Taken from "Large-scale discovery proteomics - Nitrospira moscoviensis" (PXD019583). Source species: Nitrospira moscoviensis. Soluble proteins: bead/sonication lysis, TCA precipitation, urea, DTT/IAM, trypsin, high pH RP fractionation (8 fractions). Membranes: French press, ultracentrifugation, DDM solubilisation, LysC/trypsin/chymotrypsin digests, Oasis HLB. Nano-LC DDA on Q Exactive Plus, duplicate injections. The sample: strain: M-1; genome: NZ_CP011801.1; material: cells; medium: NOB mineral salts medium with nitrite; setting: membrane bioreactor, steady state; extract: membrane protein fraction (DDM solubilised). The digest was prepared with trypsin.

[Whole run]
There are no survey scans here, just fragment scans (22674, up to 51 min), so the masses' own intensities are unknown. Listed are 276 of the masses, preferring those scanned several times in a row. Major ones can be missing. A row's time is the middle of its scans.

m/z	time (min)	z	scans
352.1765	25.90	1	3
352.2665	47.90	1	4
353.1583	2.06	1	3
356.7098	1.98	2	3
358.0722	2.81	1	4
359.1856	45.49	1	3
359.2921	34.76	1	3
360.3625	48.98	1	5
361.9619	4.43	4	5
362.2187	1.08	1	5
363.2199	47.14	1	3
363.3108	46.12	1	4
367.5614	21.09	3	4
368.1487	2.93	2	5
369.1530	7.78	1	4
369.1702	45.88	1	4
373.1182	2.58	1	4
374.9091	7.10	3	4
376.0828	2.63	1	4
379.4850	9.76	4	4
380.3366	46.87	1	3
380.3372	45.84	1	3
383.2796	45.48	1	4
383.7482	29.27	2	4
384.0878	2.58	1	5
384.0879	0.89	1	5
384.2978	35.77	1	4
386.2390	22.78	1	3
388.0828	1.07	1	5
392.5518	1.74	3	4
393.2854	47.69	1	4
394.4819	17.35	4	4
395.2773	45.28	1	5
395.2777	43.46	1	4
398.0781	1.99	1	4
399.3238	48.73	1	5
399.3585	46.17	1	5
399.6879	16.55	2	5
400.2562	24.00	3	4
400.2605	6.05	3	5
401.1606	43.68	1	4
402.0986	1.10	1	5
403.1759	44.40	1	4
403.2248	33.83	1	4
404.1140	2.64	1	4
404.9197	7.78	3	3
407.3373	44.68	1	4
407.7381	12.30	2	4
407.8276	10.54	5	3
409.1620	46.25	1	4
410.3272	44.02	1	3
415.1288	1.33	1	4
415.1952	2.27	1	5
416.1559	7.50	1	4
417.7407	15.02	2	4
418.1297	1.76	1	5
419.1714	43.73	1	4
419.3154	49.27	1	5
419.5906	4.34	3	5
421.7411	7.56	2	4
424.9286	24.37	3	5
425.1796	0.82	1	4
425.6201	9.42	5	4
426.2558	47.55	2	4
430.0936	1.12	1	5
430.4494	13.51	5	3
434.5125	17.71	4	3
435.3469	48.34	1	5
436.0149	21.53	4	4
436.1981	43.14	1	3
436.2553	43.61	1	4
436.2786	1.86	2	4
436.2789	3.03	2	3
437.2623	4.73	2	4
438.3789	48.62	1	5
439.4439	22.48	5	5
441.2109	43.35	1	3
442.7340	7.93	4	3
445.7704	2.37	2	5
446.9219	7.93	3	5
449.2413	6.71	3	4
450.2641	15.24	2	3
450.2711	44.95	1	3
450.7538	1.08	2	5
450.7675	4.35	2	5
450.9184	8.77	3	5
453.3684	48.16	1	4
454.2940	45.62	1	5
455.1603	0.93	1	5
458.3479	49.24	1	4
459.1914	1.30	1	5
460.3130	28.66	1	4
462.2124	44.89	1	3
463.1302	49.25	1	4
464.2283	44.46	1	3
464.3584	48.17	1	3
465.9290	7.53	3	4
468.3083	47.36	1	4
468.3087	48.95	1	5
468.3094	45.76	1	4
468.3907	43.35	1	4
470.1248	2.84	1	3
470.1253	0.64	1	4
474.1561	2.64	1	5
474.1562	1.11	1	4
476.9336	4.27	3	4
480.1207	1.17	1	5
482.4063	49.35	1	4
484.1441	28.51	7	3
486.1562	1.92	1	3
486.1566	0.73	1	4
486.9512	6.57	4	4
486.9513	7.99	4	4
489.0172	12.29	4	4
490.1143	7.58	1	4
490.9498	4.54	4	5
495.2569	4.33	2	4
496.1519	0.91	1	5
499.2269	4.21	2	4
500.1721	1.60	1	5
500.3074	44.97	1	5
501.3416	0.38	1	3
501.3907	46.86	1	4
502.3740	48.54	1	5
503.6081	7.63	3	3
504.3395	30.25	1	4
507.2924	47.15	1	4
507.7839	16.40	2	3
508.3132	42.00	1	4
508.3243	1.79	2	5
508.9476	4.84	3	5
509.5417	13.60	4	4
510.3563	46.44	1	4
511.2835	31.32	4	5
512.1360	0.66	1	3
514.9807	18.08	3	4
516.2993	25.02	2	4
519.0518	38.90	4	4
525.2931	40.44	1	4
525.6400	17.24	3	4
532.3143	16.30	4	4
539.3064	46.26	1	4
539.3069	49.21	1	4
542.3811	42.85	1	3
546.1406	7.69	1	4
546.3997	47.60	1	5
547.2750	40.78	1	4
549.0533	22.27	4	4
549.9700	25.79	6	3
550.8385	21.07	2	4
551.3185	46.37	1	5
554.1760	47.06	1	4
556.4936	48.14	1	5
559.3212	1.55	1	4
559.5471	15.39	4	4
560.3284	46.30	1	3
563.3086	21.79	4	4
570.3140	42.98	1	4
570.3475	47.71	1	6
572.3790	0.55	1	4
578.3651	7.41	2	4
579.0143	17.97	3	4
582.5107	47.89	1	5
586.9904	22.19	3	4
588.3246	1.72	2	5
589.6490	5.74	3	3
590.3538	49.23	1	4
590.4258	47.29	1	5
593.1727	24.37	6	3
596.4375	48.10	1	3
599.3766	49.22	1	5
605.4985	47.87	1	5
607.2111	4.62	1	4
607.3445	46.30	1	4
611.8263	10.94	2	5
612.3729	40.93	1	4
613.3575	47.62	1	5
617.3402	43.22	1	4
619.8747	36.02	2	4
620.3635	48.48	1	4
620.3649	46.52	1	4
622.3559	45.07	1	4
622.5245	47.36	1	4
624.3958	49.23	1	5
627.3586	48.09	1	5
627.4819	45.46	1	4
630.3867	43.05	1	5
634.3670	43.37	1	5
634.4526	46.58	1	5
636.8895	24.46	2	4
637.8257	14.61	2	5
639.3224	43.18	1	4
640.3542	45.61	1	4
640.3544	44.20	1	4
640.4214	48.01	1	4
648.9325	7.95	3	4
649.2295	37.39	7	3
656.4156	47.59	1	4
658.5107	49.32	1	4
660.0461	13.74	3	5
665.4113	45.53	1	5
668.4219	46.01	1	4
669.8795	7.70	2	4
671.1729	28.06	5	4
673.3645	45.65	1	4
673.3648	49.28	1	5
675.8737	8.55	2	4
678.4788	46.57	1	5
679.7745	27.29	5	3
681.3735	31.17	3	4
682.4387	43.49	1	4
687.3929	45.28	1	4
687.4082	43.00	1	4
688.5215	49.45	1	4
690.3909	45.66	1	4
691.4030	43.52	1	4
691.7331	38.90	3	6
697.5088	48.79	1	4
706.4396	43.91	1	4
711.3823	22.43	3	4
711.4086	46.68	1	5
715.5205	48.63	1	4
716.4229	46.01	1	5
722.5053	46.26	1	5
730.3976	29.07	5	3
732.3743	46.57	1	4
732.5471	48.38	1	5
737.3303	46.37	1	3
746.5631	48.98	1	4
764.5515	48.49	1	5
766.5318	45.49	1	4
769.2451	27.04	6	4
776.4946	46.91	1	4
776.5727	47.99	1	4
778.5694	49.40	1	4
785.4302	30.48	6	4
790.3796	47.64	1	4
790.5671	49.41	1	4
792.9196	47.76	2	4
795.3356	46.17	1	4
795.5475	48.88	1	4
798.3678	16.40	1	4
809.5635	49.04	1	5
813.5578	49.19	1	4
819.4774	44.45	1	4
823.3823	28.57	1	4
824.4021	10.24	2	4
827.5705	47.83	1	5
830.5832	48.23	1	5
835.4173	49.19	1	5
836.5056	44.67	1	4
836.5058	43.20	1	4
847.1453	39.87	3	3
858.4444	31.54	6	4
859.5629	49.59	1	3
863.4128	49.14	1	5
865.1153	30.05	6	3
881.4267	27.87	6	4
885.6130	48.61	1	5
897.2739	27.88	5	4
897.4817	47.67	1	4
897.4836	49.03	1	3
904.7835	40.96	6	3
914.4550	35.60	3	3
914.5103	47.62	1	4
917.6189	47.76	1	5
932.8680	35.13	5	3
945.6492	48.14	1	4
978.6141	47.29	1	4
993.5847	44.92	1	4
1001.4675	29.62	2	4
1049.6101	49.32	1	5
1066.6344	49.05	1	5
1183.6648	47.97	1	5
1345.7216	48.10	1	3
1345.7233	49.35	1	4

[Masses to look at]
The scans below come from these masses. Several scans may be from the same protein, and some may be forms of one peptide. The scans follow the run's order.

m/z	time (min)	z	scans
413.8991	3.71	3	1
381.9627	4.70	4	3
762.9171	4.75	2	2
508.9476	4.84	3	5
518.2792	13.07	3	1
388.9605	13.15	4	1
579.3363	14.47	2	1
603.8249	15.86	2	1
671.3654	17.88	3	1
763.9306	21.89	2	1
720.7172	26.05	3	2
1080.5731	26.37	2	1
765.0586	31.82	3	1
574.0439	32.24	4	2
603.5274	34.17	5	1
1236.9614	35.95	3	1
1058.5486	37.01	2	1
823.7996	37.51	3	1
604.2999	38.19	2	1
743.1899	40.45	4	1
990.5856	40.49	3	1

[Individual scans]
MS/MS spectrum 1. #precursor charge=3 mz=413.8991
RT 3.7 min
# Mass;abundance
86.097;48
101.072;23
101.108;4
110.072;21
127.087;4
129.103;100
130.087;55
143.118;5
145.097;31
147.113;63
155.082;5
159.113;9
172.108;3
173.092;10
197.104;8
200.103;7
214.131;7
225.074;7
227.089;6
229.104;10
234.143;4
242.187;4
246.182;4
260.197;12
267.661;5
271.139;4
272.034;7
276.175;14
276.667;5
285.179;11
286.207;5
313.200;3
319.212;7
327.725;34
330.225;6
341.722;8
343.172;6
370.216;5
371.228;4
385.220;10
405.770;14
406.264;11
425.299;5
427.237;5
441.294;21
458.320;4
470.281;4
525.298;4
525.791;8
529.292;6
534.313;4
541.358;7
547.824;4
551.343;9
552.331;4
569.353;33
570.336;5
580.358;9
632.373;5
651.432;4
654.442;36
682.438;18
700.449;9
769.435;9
Sequence: TAQAVHERLSK
Confidence in the match: 99%
Matched peaks: 86.097: immonium L/I, 101.072: immonium Q, 101.108: immonium K, 110.072: immonium H, 129.103: y(1)-H2O, 130.087: y(1)-NH3, 145.097: a(2), 147.113: y(1), 155.082: b(2)-H2O, 173.092: b(2), 234.143: y(2), 271.139: internal-AQA, 385.220: y(6)++, 525.298: y(9)-H2O++, 525.791: y(9)-NH3++, 632.373: y(5), 769.435: y(6)

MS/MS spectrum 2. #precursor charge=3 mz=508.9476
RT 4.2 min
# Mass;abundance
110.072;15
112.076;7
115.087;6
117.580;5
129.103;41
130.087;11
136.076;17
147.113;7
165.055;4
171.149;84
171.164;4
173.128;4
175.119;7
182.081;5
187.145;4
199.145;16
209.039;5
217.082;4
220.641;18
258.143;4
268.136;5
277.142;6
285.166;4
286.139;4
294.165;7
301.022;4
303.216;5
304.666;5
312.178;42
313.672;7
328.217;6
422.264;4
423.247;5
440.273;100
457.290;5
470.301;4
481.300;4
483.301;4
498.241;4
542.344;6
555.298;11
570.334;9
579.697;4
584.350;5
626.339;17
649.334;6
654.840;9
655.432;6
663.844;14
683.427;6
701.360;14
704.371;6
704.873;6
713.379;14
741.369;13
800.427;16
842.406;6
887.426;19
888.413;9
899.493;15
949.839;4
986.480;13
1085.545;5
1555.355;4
Sequence: VVQRSLTDADHRK
Confidence in the match: 99%
Matched peaks: 110.072: immonium H, 129.103: y(1)-H2O, 130.087: y(1)-NH3, 147.113: y(1), 171.149: a(2), 199.145: b(2), 217.082: internal-TD, 220.641: y(3)++, 285.166: internal-QR, 294.165: internal-HR, 303.216: y(2), 304.666: y(5)-H2O++, 313.672: y(5)++, 422.264: y(3)-H2O, 423.247: y(3)-NH3, 440.273: y(3), 483.301: b(4), 542.344: a(5), 555.298: y(4), 570.334: b(5), 626.339: y(5), 654.840: y(11)-H2O++, 663.844: y(11)++, 683.427: b(6), 704.371: y(12)-H2O++, 704.873: y(12)-NH3++, 713.379: y(12)++, 741.369: y(6), 842.406: y(7), 899.493: b(8), 1085.545: b(10)

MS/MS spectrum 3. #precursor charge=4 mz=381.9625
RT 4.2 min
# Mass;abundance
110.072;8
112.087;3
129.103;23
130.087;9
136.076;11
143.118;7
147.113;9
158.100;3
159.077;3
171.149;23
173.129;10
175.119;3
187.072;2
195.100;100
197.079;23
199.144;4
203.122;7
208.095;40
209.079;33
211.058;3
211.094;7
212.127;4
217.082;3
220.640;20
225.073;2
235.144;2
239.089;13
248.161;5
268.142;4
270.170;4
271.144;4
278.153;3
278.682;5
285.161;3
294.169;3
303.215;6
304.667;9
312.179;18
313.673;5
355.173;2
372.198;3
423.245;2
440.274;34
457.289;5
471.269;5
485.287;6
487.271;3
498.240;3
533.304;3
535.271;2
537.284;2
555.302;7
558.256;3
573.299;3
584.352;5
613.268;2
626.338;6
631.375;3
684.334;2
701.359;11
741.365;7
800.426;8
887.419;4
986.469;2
The same neutral mass as scan 2, at another charge and at about the same time. Shared peaks include that scan's y(1), y(2), y(3), y(3)++, y(4), y(5), y(5)++ and y(6).
Sequence: VVQRSLTDADHRK
Confidence in the match: 99%
Matched peaks: 110.072: immonium H, 112.087: immonium R-NH3, 129.103: y(1)-H2O, 130.087: y(1)-NH3, 147.113: y(1), 171.149: a(2), 199.144: b(2), 212.127: y(3)-NH3++, 220.640: y(3)++, 278.153: y(4)++, 303.215: y(2), 304.667: y(5)-H2O++, 313.673: y(5)++, 372.198: internal-QRS, 423.245: y(3)-NH3, 440.274: y(3), 471.269: internal-VQRS, 485.287: internal-QRSL, 555.302: y(4), 626.338: y(5), 741.365: y(6)

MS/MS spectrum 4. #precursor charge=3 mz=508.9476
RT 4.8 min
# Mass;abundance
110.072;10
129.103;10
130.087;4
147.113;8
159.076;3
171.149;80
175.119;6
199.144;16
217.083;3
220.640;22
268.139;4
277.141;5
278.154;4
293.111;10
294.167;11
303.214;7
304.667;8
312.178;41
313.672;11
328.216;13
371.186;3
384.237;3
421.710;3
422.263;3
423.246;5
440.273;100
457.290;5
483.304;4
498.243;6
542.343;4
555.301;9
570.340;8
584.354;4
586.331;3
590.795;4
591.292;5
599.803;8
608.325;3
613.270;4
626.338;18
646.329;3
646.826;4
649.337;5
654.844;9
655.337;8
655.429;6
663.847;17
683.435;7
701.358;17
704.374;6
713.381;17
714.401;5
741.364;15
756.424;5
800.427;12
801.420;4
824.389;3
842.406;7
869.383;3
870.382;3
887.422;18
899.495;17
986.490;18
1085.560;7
The same precursor as scan 2. Shared peaks include scan 2's y(3)++, y(4), y(5), y(5)++, y(6), y(7), y(11)++ and y(12)++.
Sequence: VVQRSLTDADHRK
Confidence in the match: 99%
Matched peaks: 110.072: immonium H, 129.103: y(1)-H2O, 130.087: y(1)-NH3, 147.113: y(1), 171.149: a(2), 199.144: b(2), 217.083: internal-TD, 220.640: y(3)++, 278.154: y(4)++, 294.167: internal-HR, 303.214: y(2), 304.667: y(5)-H2O++, 313.672: y(5)++, 371.186: y(6)++, 384.237: internal-VQR, 421.710: y(7)++, 422.263: y(3)-H2O, 423.246: y(3)-NH3, 440.273: y(3), 483.304: b(4), 542.343: a(5), 555.301: y(4), 570.340: b(5), 608.325: y(5)-H2O, 626.338: y(5), 654.844: y(11)-H2O++, 655.337: y(11)-NH3++, 663.847: y(11)++, 704.374: y(12)-H2O++, 713.381: y(12)++, 741.364: y(6), 842.406: y(7), 899.495: b(8), 1085.560: b(10)

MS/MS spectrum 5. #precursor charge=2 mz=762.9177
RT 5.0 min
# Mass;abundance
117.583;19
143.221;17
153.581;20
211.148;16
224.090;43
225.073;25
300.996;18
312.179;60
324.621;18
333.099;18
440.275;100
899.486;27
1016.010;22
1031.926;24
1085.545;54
Same neutral mass as scan 2, at another charge. The peaks in common include scan 2's b(8), b(10) and y(3).
Sequence: VVQRSLTDADHRK
Confidence in the match: 60%
Matched peaks: 440.275: y(3), 899.486: b(8), 1085.545: b(10)

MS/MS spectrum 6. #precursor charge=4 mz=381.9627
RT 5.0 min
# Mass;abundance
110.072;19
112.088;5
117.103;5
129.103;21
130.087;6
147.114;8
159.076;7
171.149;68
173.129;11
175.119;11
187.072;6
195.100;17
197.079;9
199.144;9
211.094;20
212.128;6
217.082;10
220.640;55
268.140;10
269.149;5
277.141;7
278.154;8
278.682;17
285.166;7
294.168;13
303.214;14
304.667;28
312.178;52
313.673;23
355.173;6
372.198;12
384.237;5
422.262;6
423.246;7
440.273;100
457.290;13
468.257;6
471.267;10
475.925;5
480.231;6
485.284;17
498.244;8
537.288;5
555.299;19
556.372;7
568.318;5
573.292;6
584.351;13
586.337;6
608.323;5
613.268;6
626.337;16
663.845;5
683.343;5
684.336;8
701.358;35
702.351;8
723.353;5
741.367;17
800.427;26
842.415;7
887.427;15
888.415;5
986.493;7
Same neutral mass as scan 2, at another charge. Recurring here: that scan's y(3), y(3)++, y(4), y(5), y(5)++, y(6), y(7) and y(11)++.
Sequence: VVQRSLTDADHRK
Confidence in the match: 99%
Matched peaks: 110.072: immonium H, 112.088: immonium R-NH3, 129.103: y(1)-H2O, 130.087: y(1)-NH3, 147.114: y(1), 159.076: internal-DA-CO, 171.149: a(2), 187.072: internal-DA, 199.144: b(2), 212.128: y(3)-NH3++, 217.082: internal-TD, 220.640: y(3)++, 269.149: y(4)-H2O++, 278.154: y(4)++, 285.166: internal-QR, 294.168: internal-HR, 303.214: y(2), 304.667: y(5)-H2O++, 313.673: y(5)++, 372.198: internal-QRS, 384.237: internal-VQR, 422.262: y(3)-H2O, 423.246: y(3)-NH3, 440.273: y(3), 471.267: internal-VQRS, 475.925: y(12)+++, 480.231: internal-ADHR, 485.284: internal-QRSL, 537.288: y(4)-H2O, 555.299: y(4), 608.323: y(5)-H2O, 626.337: y(5), 663.845: y(11)++, 723.353: y(6)-H2O, 741.367: y(6), 842.415: y(7)

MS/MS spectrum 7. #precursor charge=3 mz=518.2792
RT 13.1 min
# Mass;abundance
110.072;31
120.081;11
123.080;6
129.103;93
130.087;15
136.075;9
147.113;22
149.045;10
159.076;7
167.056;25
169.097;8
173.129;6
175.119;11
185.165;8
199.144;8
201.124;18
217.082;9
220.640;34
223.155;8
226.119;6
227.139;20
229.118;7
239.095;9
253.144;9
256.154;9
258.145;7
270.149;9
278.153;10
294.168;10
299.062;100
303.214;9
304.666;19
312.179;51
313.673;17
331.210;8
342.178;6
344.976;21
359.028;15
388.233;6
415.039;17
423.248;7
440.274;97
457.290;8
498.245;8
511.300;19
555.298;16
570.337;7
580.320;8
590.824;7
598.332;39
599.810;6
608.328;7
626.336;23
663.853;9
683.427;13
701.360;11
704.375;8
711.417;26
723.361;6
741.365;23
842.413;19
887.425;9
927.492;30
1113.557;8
Against scan 6, the neutral mass is about 27.99 Da heavier. Recurring here: that scan's y(3)++, y(4), y(4)++, y(5), y(5)++, y(6), y(7) and y(11)++. Shifted by that mass: that scan's b(2) to 227.139.
Sequence: [+27.9949]-VVQRSLTDADHRK
Confidence in the match: 90%
Matched peaks: 110.072: immonium H, 129.103: y(1)-H2O, 130.087: y(1)-NH3, 147.113: y(1), 173.129: internal-SL-CO, 199.144: a(2), 201.124: internal-SL, 217.082: internal-TD, 220.640: y(3)++, 227.139: b(2), 256.154: b(4)++, 278.153: y(4)++, 294.168: internal-HR, 303.214: y(2), 304.666: y(5)-H2O++, 313.673: y(5)++, 423.248: y(3)-NH3, 440.274: y(3), 511.300: b(4), 555.298: y(4), 570.337: a(5), 580.320: b(5)-H2O, 598.332: b(5), 608.328: y(5)-H2O, 626.336: y(5), 663.853: y(11)++, 704.375: y(12)-H2O++, 711.417: b(6), 723.361: y(6)-H2O, 741.365: y(6), 842.413: y(7), 927.492: b(8), 1113.557: b(10)

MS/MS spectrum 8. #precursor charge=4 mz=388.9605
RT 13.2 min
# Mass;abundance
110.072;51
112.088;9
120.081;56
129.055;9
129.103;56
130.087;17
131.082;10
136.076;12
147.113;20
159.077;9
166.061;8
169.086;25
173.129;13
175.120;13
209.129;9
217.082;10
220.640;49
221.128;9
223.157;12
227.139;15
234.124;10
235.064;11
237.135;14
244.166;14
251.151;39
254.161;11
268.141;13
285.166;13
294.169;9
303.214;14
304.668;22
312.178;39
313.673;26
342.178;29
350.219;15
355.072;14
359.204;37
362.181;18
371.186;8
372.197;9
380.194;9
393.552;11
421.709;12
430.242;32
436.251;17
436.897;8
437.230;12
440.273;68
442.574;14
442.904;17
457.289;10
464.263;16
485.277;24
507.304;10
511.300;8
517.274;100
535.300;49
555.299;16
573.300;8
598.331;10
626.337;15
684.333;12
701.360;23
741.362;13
Same neutral mass as scan 7, at another charge and at about the same time. Shared peaks include that scan's y(1), y(2), y(3), y(3)++, y(4), y(5), y(5)++ and y(6).
Sequence: [+27.9949]-VVQRSLTDADHRK
Confidence in the match: 85%
Matched peaks: 110.072: immonium H, 112.088: immonium R-NH3, 129.103: y(1)-H2O, 130.087: y(1)-NH3, 147.113: y(1), 209.129: b(2)-H2O, 220.640: y(3)++, 227.139: b(2), 303.214: y(2), 304.668: y(5)-H2O++, 313.673: y(5)++, 362.181: y(6)-H2O++, 371.186: y(6)++, 372.197: internal-QRS, 421.709: y(7)++, 440.273: y(3), 442.904: y(11)+++, 511.300: b(4), 555.299: y(4), 598.331: b(5), 626.337: y(5), 741.362: y(6)

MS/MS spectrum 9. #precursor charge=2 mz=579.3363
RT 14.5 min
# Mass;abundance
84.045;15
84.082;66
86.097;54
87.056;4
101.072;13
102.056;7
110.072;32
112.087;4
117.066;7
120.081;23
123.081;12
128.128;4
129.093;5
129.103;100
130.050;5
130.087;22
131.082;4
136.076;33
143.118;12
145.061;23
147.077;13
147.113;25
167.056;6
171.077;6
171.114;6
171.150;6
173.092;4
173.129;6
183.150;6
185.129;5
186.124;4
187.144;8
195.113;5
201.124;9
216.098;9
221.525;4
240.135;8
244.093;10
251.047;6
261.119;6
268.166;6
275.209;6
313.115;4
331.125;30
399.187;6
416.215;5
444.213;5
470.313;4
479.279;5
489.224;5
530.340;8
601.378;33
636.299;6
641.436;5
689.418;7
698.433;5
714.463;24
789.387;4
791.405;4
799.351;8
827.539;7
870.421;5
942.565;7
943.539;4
Sequence: SGADLLAQRVK
Confidence in the match: 99%
Matched peaks: 84.045: immonium Q-NH3, 84.082: immonium K-NH3, 86.097: immonium L/I, 101.072: immonium Q, 112.087: immonium R-NH3, 117.066: a(2), 129.103: y(1)-H2O, 130.087: y(1)-NH3, 145.061: b(2), 147.113: y(1), 216.098: b(3), 244.093: internal-GAD, 313.115: b(4)-H2O, 331.125: b(4), 416.215: a(5), 444.213: b(5), 530.340: y(4), 601.378: y(5), 714.463: y(6), 827.539: y(7), 942.565: y(8)

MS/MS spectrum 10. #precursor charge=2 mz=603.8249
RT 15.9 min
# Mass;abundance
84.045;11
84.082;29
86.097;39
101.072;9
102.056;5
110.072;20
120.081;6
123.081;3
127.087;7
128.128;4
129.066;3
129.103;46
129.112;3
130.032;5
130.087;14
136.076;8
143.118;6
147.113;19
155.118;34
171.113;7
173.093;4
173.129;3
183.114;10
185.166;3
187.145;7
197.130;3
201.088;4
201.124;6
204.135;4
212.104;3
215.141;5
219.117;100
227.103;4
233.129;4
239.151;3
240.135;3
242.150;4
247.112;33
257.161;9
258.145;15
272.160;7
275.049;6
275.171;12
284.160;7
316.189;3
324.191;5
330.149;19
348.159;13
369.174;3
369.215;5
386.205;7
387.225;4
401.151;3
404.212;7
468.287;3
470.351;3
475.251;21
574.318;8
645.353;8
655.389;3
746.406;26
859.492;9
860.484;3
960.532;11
Sequence: M[+15.9949]VTITAVAEQK
Confidence in the match: 99%
Matched peaks: 84.045: immonium E-H2O, 84.082: immonium K-NH3, 86.097: immonium L/I, 101.072: immonium Q, 102.056: immonium E, 129.103: y(1)-H2O, 130.087: y(1)-NH3, 143.118: internal-AV-CO, 147.113: y(1), 171.113: internal-AV, 173.093: internal-TA, 173.129: internal-VT-CO, 183.114: b(2)-CH4SO, 187.145: internal-TI-CO, 197.130: internal-TI-H2O, 201.088: internal-AE, 201.124: internal-VT, 215.141: internal-TI, 219.117: a(2), 242.150: internal-AVA, 247.112: b(2), 257.161: y(2)-H2O, 258.145: y(2)-NH3, 272.160: internal-TAV, 275.171: y(2), 284.160: b(3)-CH4SO, 316.189: internal-TIT, 330.149: b(3)-H2O, 348.159: b(3), 386.205: y(3)-H2O, 387.225: internal-TITA, 404.212: y(3), 475.251: y(4), 574.318: y(5), 645.353: y(6), 746.406: y(7), 859.492: y(8), 960.532: y(9)

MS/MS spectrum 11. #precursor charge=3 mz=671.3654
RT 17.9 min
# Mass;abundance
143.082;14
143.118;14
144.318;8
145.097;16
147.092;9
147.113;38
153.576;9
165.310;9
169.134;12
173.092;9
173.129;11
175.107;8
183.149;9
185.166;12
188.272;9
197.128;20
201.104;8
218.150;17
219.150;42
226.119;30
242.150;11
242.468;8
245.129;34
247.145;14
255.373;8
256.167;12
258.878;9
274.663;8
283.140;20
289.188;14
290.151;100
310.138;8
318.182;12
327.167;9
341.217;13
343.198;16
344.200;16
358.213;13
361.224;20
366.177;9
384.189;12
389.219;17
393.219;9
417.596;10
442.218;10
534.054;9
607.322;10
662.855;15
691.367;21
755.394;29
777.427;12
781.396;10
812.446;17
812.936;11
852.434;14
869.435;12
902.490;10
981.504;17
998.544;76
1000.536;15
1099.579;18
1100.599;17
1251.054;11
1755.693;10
Sequence: AAFVLGAGPQTPAERQQAAK as its M+1 isotope
Confidence in the match: 99%
Matched peaks: 143.082: b(2), 145.097: y(3)++, 147.113: y(1), 218.150: y(2), 226.119: internal-AGP, 242.150: internal-LGA, 283.140: internal-GPQ, 289.188: y(3), 290.151: b(3), 318.182: internal-AFV, 327.167: internal-PQT, 341.217: internal-VLGA, 361.224: a(4), 384.189: internal-GPQT, 389.219: b(4), 662.855: y(12)++, 691.367: y(13)++, 755.394: y(15)++, 812.446: y(7)-H2O, 981.504: y(9)-NH3, 998.544: y(9), 1099.579: y(10)

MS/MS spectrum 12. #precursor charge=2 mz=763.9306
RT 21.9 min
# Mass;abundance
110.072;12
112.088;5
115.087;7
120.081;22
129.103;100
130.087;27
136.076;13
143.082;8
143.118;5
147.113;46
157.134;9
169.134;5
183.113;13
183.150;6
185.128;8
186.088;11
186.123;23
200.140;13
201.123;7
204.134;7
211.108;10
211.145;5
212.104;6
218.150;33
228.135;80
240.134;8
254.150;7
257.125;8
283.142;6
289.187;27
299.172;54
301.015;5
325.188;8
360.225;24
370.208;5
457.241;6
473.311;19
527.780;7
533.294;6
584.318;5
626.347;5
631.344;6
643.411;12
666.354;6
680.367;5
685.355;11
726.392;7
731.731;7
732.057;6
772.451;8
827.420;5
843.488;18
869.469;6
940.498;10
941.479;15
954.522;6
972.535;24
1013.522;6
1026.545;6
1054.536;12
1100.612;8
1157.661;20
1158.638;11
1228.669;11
Sequence: LNAAGKEAEGILAAAK
Confidence in the match: 99%
Matched peaks: 115.087: internal-AA-CO, 129.103: y(1)-H2O, 130.087: y(1)-NH3, 143.082: internal-AA, 147.113: y(1), 157.134: internal-LA-CO, 185.128: internal-LA, 186.088: internal-NA, 186.123: internal-GK, 200.140: a(2), 201.123: y(2)-NH3, 211.108: b(2)-NH3, 218.150: y(2), 228.135: b(2), 257.125: internal-NAA, 289.187: y(3), 299.172: b(3), 360.225: y(4), 370.208: b(4), 473.311: y(5), 527.780: b(11)++, 584.318: b(12)++, 643.411: y(7), 666.354: b(7)-H2O, 772.451: y(8), 843.488: y(9), 941.479: b(10), 954.522: y(10)-H2O, 972.535: y(10), 1054.536: b(11), 1100.612: y(11), 1157.661: y(12), 1228.669: y(13)

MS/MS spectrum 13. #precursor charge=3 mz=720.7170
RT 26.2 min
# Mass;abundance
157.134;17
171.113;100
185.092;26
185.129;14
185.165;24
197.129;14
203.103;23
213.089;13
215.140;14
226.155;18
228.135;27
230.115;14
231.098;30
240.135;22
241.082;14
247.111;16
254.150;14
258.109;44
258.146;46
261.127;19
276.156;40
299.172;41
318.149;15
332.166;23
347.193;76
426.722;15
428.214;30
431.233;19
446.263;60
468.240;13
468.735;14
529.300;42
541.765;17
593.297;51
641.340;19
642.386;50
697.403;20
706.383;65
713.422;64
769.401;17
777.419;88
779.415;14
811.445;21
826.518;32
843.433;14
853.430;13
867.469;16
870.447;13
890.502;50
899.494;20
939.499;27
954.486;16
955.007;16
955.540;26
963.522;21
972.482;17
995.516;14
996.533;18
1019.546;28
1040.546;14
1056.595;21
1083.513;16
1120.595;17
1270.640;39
Sequence: AVQEIRNQTTELALM[+15.9949]VAEK
Confidence in the match: 99%
Matched peaks: 157.134: internal-LA-CO, 171.113: b(2), 185.092: internal-TT-H2O, 185.129: internal-LA, 203.103: internal-TT, 213.089: internal-TE-H2O, 228.135: internal-VQ, 230.115: internal-QT, 231.098: internal-TE, 247.111: internal-M[+15.9949]V, 258.109: internal-QE, 258.146: y(2)-H2O, 261.127: internal-LM[+15.9949], 276.156: y(2), 299.172: b(3), 318.149: internal-M[+15.9949]VA, 332.166: internal-ALM[+15.9949], 347.193: y(3), 428.214: b(4), 431.233: internal-ALM[+15.9949]V, 446.263: y(4), 529.300: y(5)-CH4SO, 593.297: y(5), 642.386: y(6)-CH4SO, 697.403: b(6), 706.383: y(6), 713.422: y(7)-CH4SO, 777.419: y(7), 811.445: b(7), 890.502: y(8), 939.499: b(8), 963.522: y(17)-CH4SO++, 995.516: y(17)++, 1019.546: y(9), 1040.546: b(9), 1056.595: y(10)-CH4SO, 1120.595: y(10), 1270.640: b(11)

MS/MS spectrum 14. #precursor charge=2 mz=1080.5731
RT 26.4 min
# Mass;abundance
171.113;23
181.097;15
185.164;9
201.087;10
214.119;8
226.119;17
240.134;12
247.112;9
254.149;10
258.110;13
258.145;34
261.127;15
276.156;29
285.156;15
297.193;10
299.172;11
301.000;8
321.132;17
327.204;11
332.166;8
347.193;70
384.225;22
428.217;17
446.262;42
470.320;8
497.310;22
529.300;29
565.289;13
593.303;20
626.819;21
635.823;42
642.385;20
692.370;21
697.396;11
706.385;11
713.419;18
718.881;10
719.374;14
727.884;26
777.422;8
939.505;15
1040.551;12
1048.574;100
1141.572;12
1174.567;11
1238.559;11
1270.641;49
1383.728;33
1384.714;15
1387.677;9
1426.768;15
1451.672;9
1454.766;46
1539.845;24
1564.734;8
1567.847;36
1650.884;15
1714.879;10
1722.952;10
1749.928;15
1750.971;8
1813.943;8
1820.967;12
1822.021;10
The same neutral mass as scan 13, at another charge and at about the same time. Recurring here: scan 13's b(9), b(11), y(2), y(3), y(4), y(5), y(6) and y(7).
Sequence: AVQEIRNQTTELALM[+15.9949]VAEK
Confidence in the match: 99%
Matched peaks: 171.113: b(2), 201.087: internal-AE, 247.112: internal-M[+15.9949]V, 258.110: internal-QE, 258.145: y(2)-H2O, 261.127: internal-LM[+15.9949], 276.156: y(2), 299.172: b(3), 332.166: internal-ALM[+15.9949], 347.193: y(3), 428.217: b(4), 446.262: y(4), 529.300: y(5)-CH4SO, 593.303: y(5), 626.819: b(11)-H2O++, 635.823: b(11)++, 642.385: y(6)-CH4SO, 692.370: b(12)++, 697.396: b(6), 706.385: y(6), 713.419: y(7)-CH4SO, 718.881: b(13)-H2O++, 719.374: b(13)-NH3++, 727.884: b(13)++, 777.422: y(7), 939.505: b(8), 1040.551: b(9), 1048.574: precursor-CH4SO++, 1270.641: b(11), 1383.728: b(12), 1426.768: a(13), 1454.766: b(13), 1539.845: a(14), 1567.847: b(14), 1650.884: b(15)-CH4SO, 1714.879: b(15), 1813.943: b(16)

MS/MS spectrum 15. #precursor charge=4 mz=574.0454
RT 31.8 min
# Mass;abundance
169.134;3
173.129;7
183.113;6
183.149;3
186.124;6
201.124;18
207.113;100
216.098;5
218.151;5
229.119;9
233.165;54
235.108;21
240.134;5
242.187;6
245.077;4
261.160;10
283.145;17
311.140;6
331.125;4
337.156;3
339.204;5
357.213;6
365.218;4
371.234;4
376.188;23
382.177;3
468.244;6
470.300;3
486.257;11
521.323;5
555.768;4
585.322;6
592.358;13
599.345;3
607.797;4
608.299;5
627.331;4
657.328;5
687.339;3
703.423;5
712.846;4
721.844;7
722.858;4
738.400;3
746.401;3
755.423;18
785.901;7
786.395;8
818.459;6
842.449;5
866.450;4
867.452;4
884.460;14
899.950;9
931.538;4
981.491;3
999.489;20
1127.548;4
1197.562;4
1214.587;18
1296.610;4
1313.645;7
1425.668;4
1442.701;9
Sequence: AYFIDLKEVSQDEYARFAK
Confidence in the match: 99%
Matched peaks: 183.113: y(3)++, 201.124: y(2)-NH3, 207.113: a(2), 216.098: internal-SQ, 218.151: y(2), 229.119: internal-ID, 235.108: b(2), 242.187: internal-LK, 245.077: internal-DE, 261.160: y(4)++, 283.145: internal-YF-CO, 311.140: internal-YF, 331.125: internal-SQD, 357.213: internal-DLK, 365.218: y(3), 376.188: internal-FID, 382.177: b(3), 470.300: internal-IDLK, 486.257: internal-DLKE, 521.323: y(4), 555.768: y(9)-NH3++, 592.358: y(5), 607.797: y(10)++, 608.299: y(10)++ isotope, 657.328: y(11)++, 712.846: y(12)-H2O++, 721.844: y(12)++, 738.400: y(6)-NH3, 755.423: y(6), 785.901: y(13)++, 842.449: y(14)++, 866.450: y(7)-H2O, 867.452: y(7)-NH3, 884.460: y(7), 899.950: y(15)++, 981.491: y(8)-H2O, 999.489: y(8), 1127.548: y(9), 1197.562: y(10)-NH3, 1214.587: y(10), 1296.610: y(11)-NH3, 1313.645: y(11), 1425.668: y(12)-NH3, 1442.701: y(12)

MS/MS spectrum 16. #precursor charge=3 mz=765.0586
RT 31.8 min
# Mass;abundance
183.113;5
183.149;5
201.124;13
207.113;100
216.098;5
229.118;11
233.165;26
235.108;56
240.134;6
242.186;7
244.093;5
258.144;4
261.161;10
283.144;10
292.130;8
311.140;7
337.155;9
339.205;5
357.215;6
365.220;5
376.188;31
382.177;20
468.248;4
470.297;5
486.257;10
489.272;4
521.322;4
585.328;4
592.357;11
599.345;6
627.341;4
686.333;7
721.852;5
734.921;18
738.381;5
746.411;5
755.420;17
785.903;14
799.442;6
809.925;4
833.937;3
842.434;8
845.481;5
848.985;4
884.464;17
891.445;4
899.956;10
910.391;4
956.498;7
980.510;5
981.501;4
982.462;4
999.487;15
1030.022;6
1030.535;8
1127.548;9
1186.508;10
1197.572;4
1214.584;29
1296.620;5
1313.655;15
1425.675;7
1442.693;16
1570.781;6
The same neutral mass as scan 15, in a different charge state and at about the same time. Recurring here: scan 15's y(9), y(10), y(11), y(12), y(12)++, y(13)++, y(14)++ and y(15)++.
Sequence: AYFIDLKEVSQDEYARFAK
Confidence in the match: 99%
Matched peaks: 183.113: y(3)++, 201.124: y(2)-NH3, 207.113: a(2), 216.098: internal-SQ, 229.118: internal-ID, 235.108: b(2), 240.134: internal-KE-H2O, 242.186: internal-LK, 244.093: internal-QD, 258.144: internal-KE, 261.161: y(4)++, 283.144: internal-YF-CO, 311.140: internal-YF, 357.215: internal-DLK, 365.220: y(3), 376.188: internal-FID, 382.177: b(3), 470.297: internal-IDLK, 486.257: internal-DLKE, 489.272: internal-FIDL, 521.322: y(4), 592.357: y(5), 721.852: y(12)++, 755.420: y(6), 785.903: y(13)++, 833.937: y(14)-NH3++, 842.434: y(14)++, 884.464: y(7), 891.445: y(15)-NH3++, 899.956: y(15)++, 956.498: y(16)++, 980.510: b(8), 982.462: y(8)-NH3, 999.487: y(8), 1030.022: y(17)++, 1127.548: y(9), 1214.584: y(10), 1296.620: y(11)-NH3, 1313.655: y(11), 1425.675: y(12)-NH3, 1442.693: y(12), 1570.781: y(13)

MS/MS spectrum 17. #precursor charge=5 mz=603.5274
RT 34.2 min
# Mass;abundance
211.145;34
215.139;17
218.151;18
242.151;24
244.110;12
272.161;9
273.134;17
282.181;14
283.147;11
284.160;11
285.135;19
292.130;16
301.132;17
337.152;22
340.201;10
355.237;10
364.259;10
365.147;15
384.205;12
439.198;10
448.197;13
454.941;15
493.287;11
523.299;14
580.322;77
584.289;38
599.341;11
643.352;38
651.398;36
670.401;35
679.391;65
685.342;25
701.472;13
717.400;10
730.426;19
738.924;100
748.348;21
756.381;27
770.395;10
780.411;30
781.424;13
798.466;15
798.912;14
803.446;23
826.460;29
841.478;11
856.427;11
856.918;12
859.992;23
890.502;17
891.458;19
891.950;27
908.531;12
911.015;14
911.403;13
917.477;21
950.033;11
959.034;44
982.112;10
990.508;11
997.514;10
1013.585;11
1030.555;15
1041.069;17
Sequence: ALSGGYVFHYPTLEPALRALVATGQRSH as its M+2 isotope
Confidence in the match: 90%
Matched peaks: 272.161: b(3), 282.181: internal-PAL, 355.237: internal-ALVA, 365.147: internal-SGGY, 384.205: internal-VFH, 448.197: internal-FHY, 584.289: y(5), 685.342: y(6), 738.924: y(14)++, 756.381: y(7), 803.446: y(15)++, 859.992: y(16)++, 950.033: y(18)-H2O++, 959.034: y(18)++

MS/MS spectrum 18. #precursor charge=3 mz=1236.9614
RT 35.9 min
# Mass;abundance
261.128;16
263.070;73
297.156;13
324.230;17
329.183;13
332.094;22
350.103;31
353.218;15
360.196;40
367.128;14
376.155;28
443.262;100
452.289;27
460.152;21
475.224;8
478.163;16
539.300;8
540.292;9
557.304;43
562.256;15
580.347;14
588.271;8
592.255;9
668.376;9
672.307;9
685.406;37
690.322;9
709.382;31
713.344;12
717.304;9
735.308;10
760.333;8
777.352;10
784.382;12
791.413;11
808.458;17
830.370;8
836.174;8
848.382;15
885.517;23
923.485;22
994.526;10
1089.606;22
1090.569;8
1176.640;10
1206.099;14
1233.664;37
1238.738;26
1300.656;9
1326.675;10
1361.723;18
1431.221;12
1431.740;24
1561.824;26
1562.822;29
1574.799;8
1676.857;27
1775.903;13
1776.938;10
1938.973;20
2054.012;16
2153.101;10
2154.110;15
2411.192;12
Sequence: VIM[+15.9949]DSQSAPLLQGAEVDYVDSLQGSGFSIKNPQAK
Confidence in the match: 99%
Matched peaks: 261.128: internal-IM[+15.9949], 263.070: internal-M[+15.9949]D, 297.156: internal-PQA, 324.230: internal-PLL, 329.183: y(3)-NH3, 332.094: internal-M[+15.9949]DS-H2O, 350.103: internal-M[+15.9949]DS, 360.196: b(3), 376.155: internal-IM[+15.9949]D, 443.262: y(4), 452.289: internal-PLLQ, 475.224: b(4), 478.163: internal-M[+15.9949]DSQ, 557.304: y(5), 562.256: b(5), 580.347: internal-PLLQGA, 668.376: y(6)-NH3, 672.307: b(6)-H2O, 685.406: y(6), 690.322: b(6), 713.344: b(7)-CH4SO, 777.352: b(7), 784.382: b(8)-CH4SO, 830.370: b(8)-H2O, 848.382: b(8), 885.517: y(8), 994.526: b(10)-CH4SO, 1089.606: y(10), 1176.640: y(11), 1233.664: y(12), 1361.723: y(13), 1431.221: y(27)++, 1561.824: y(15), 1562.822: y(15) isotope, 1676.857: y(16), 1775.903: y(17), 1938.973: y(18), 2054.012: y(19), 2153.101: y(20), 2154.110: y(20) isotope

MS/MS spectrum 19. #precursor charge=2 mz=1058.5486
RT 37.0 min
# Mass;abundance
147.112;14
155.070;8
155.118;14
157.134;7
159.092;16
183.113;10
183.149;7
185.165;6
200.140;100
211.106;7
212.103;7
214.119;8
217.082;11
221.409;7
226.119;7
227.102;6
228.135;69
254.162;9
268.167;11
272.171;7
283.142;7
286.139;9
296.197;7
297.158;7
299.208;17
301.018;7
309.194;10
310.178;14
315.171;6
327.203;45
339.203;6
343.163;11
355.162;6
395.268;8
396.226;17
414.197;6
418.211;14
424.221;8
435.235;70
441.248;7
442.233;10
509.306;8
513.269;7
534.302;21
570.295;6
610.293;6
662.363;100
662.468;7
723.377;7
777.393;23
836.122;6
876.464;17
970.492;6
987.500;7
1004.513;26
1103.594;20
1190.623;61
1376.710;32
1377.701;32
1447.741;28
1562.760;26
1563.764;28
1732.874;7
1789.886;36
Sequence: NLVGGIDAWSVQVDGAVPRY
Confidence in the match: 99%
Matched peaks: 159.092: immonium W, 200.140: a(2), 211.106: b(2)-NH3, 214.119: internal-VGG, 228.135: b(2), 254.162: internal-PR, 268.167: internal-AVP, 286.139: internal-GID, 299.208: a(3), 309.194: b(3)-H2O, 310.178: b(3)-NH3, 327.203: b(3), 343.163: internal-QVD, 418.211: y(3)-NH3, 424.221: b(5)-NH3, 435.235: y(3), 441.248: b(5), 442.233: internal-VQVD, 534.302: y(4), 662.363: y(6), 723.377: b(8)-NH3, 777.393: y(7), 876.464: y(8), 987.500: y(9)-NH3, 1004.513: y(9), 1103.594: y(10), 1190.623: y(11), 1376.710: y(12), 1447.741: y(13), 1562.760: y(14), 1563.764: y(14) isotope, 1732.874: y(16), 1789.886: y(17)

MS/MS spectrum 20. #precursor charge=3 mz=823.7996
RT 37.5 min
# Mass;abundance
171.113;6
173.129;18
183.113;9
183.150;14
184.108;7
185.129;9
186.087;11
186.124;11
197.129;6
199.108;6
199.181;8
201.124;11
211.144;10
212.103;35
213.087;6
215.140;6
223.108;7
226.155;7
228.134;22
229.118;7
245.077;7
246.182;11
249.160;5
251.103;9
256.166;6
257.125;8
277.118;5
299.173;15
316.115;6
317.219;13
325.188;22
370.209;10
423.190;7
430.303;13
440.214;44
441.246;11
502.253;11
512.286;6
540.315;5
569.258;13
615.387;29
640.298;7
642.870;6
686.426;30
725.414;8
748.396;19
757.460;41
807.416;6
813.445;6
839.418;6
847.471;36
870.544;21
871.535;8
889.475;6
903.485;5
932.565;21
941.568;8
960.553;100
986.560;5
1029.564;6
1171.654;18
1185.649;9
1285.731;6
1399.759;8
Sequence: SYVRLEVLPNLDEALAAGQLAVK
Confidence in the match: 99%
Matched peaks: 171.113: internal-AV, 183.150: internal-LP-CO, 184.108: internal-PN-CO, 185.129: internal-AL, 186.087: internal-GQ, 201.124: internal-EV-CO, 211.144: internal-LP, 212.103: internal-PN, 223.108: a(2), 228.134: internal-NL, 229.118: internal-EV, 245.077: internal-DE, 246.182: y(2), 251.103: b(2), 256.166: internal-ALA, 257.125: internal-AGQ, 299.173: internal-GQL, 316.115: internal-DEA, 317.219: y(3), 325.188: internal-LPN, 370.209: internal-AGQL, 430.303: y(4), 440.214: internal-PNLD, 569.258: internal-PNLDE, 615.387: y(6), 640.298: internal-PNLDEA, 642.870: b(11)++, 686.426: y(7), 748.396: b(6), 757.460: y(8), 847.471: b(7), 870.544: y(9), 932.565: a(8), 960.553: b(8), 1171.654: b(10), 1185.649: y(12), 1399.759: b(12)

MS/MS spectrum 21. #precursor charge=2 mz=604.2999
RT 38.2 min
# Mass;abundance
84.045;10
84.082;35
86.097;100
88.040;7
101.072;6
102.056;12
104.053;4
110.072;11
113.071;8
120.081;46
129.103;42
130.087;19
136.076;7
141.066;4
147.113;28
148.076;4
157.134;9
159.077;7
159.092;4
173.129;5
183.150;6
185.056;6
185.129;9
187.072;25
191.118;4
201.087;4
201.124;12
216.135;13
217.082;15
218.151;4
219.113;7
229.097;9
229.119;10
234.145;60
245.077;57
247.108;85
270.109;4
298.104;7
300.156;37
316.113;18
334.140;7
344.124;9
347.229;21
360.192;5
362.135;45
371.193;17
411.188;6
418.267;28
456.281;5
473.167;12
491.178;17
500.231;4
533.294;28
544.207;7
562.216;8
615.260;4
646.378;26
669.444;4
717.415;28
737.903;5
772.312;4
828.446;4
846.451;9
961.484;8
Sequence: [+27.9949]-FADEALDALSK
Confidence in the match: 75%
Matched peaks: 84.045: immonium E-H2O, 84.082: immonium K-NH3, 86.097: immonium L/I, 88.040: immonium D, 102.056: immonium E, 120.081: immonium F, 129.103: y(1)-H2O, 130.087: y(1)-NH3, 147.113: y(1), 148.076: a(1), 157.134: internal-AL-CO, 159.077: internal-AD-CO, 173.129: internal-LS-CO, 185.129: internal-AL, 187.072: internal-AD, 201.087: internal-EA, 201.124: internal-LS, 216.135: y(2)-H2O, 217.082: internal-DE-CO, 219.113: a(2), 229.097: b(2)-H2O, 229.119: internal-LD, 234.145: y(2), 245.077: internal-DE, 247.108: b(2), 298.104: internal-ADE-H2O, 300.156: internal-ALD, 316.113: internal-ADE, 334.140: a(3), 344.124: b(3)-H2O, 347.229: y(3), 362.135: b(3), 371.193: internal-ALDA, 418.267: y(4), 473.167: b(4)-H2O, 491.178: b(4), 533.294: y(5), 544.207: b(5)-H2O, 562.216: b(5), 646.378: y(6), 717.415: y(7), 772.312: b(7)-H2O, 828.446: y(8)-H2O, 846.451: y(8), 961.484: y(9)

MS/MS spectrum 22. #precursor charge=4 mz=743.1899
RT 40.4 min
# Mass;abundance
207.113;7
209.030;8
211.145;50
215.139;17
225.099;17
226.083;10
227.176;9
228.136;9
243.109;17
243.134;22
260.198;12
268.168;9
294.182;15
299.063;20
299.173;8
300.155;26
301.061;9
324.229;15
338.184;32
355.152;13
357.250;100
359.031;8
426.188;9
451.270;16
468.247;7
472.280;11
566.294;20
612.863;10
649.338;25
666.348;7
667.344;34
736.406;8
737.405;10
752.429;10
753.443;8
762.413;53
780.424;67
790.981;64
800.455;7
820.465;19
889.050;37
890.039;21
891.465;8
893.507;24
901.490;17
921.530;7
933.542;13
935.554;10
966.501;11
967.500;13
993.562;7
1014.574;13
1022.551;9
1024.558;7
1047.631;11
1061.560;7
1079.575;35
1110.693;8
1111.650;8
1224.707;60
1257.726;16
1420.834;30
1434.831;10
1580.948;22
Sequence: SHLLDTILEGLPVPLIFIRQQIDPLK as its M+1 isotope
Confidence in the match: 99%
Matched peaks: 211.145: internal-LP, 215.139: internal-TI, 225.099: b(2), 227.176: internal-LL, 243.134: internal-LE, 260.198: y(2), 268.168: internal-GLP, 294.182: internal-PVP, 300.155: internal-LEG, 324.229: internal-PLI, 338.184: b(3), 357.250: y(3), 451.270: b(4), 472.280: y(4), 566.294: b(5), 649.338: b(6)-H2O, 667.344: b(6), 752.429: a(7), 762.413: b(7)-H2O, 780.424: b(7), 790.981: y(13)++, 889.050: y(15)++, 893.507: b(8), 1022.551: b(9), 1061.560: b(10)-H2O, 1079.575: b(10), 1257.726: y(10), 1580.948: y(13)

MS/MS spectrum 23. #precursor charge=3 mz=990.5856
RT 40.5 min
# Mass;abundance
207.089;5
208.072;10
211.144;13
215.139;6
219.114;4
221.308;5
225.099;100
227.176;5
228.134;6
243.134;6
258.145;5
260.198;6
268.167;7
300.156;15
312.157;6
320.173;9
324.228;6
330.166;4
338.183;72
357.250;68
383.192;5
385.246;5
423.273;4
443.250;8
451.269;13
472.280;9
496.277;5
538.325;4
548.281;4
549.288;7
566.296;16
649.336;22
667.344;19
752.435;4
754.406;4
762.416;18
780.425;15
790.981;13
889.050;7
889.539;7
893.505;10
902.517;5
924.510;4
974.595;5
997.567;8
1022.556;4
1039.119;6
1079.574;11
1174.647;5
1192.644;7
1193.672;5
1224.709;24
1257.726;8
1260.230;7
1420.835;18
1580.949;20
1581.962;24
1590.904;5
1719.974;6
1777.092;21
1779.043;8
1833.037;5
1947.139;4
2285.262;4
Sequence: SHLLDTILEGLPVPLIFIRQQIDPLK as its M+1 isotope
Confidence in the match: 99%
Matched peaks: 207.089: b(2)-H2O, 211.144: internal-LP, 215.139: internal-TI, 225.099: b(2), 227.176: internal-LL, 243.134: internal-LE, 260.198: y(2), 268.167: internal-GLP, 300.156: internal-LEG, 312.157: internal-LDT-H2O, 320.173: b(3)-H2O, 324.228: internal-PLI, 330.166: internal-LDT, 338.183: b(3), 357.250: y(3), 423.273: a(4), 443.250: internal-LLDT, 451.269: b(4), 472.280: y(4), 548.281: b(5)-H2O, 549.288: b(5)-H2O isotope, 566.296: b(5), 649.336: b(6)-H2O, 667.344: b(6), 752.435: a(7), 762.416: b(7)-H2O, 780.425: b(7), 790.981: y(13)++, 889.050: y(15)++, 893.505: b(8), 997.567: y(8), 1022.556: b(9), 1079.574: b(10), 1174.647: b(11)-H2O, 1192.644: b(11), 1257.726: y(10), 1580.949: y(13), 1581.962: y(13) isotope, 1777.092: y(15)

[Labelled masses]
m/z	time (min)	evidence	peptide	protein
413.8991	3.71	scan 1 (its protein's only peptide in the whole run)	TAQAVHERLSK	ydaO (rests on one peptide)
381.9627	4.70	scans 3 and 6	VVQRSLTDADHRK	atpF
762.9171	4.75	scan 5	VVQRSLTDADHRK (uncertain)	atpF, if the peptide is right
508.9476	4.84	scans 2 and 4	VVQRSLTDADHRK	atpF
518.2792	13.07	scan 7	[+27.9949]-VVQRSLTDADHRK	atpF
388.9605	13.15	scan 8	[+27.9949]-VVQRSLTDADHRK	atpF
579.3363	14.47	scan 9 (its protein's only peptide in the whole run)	SGADLLAQRVK	murE (rests on one peptide)
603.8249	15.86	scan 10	M[+15.9949]VTITAVAEQK	erpA
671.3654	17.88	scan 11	AAFVLGAGPQTPAERQQAAK as its M+1 isotope	Peptidase C14 caspase domain-containing protein (A0A0K2GFF4)
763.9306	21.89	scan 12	LNAAGKEAEGILAAAK	atpF
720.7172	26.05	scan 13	AVQEIRNQTTELALM[+15.9949]VAEK	atpF
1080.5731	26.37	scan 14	AVQEIRNQTTELALM[+15.9949]VAEK	atpF
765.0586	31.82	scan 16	AYFIDLKEVSQDEYARFAK	Sulfatase-modifying factor enzyme-like domain-containing protein (A0A0K2GGS3)
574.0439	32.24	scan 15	AYFIDLKEVSQDEYARFAK	Sulfatase-modifying factor enzyme-like domain-containing protein (A0A0K2GGS3)
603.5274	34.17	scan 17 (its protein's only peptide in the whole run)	ALSGGYVFHYPTLEPALRALVATGQRSH as its M+2 isotope	Epimerase family protein YfcH (A0A0K2G6U5) (rests on one peptide)
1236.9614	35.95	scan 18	VIM[+15.9949]DSQSAPLLQGAEVDYVDSLQGSGFSIKNPQAK	erpA
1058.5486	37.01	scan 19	NLVGGIDAWSVQVDGAVPRY	Putative Thiosulfate sulfurtransferase GlpE (A0A0K2GI61)
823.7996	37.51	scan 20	SYVRLEVLPNLDEALAAGQLAVK	Peptidase C14 caspase domain-containing protein (A0A0K2GFF4)
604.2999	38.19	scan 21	[+27.9949]-FADEALDALSK (uncertain)	atpF, if the peptide is right
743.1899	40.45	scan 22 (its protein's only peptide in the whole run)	SHLLDTILEGLPVPLIFIRQQIDPLK as its M+1 isotope	GmrSD restriction endonucleases N-terminal domain-containing protein (A0A0K2GA33) (rests on one peptide)
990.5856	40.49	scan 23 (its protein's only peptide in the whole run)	SHLLDTILEGLPVPLIFIRQQIDPLK as its M+1 isotope	GmrSD restriction endonucleases N-terminal domain-containing protein (A0A0K2GA33) (rests on one peptide)

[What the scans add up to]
- Scans 2, 3, 4, 6, 7, 8, 12, 13 and 14: 3 peptides of ATP synthase subunit b (atpF, A0A0K2GI75). These scans cover residues 71-86 and 122-153 of its 168 residues. Scans 5 and 21 may belong here too.
- Scans 10 and 18: 2 peptides of Iron-sulfur cluster insertion protein ErpA 2 (erpA, A0A0K2GHP6). These scans cover residues 1-11 and 61-95 of its 106 residues.
- Scans 11 and 20: 2 peptides of Peptidase C14 caspase domain-containing protein (NITMOv2_3180, A0A0K2GFF4). These scans cover residues 283-302 and 343-365 of its 457 residues.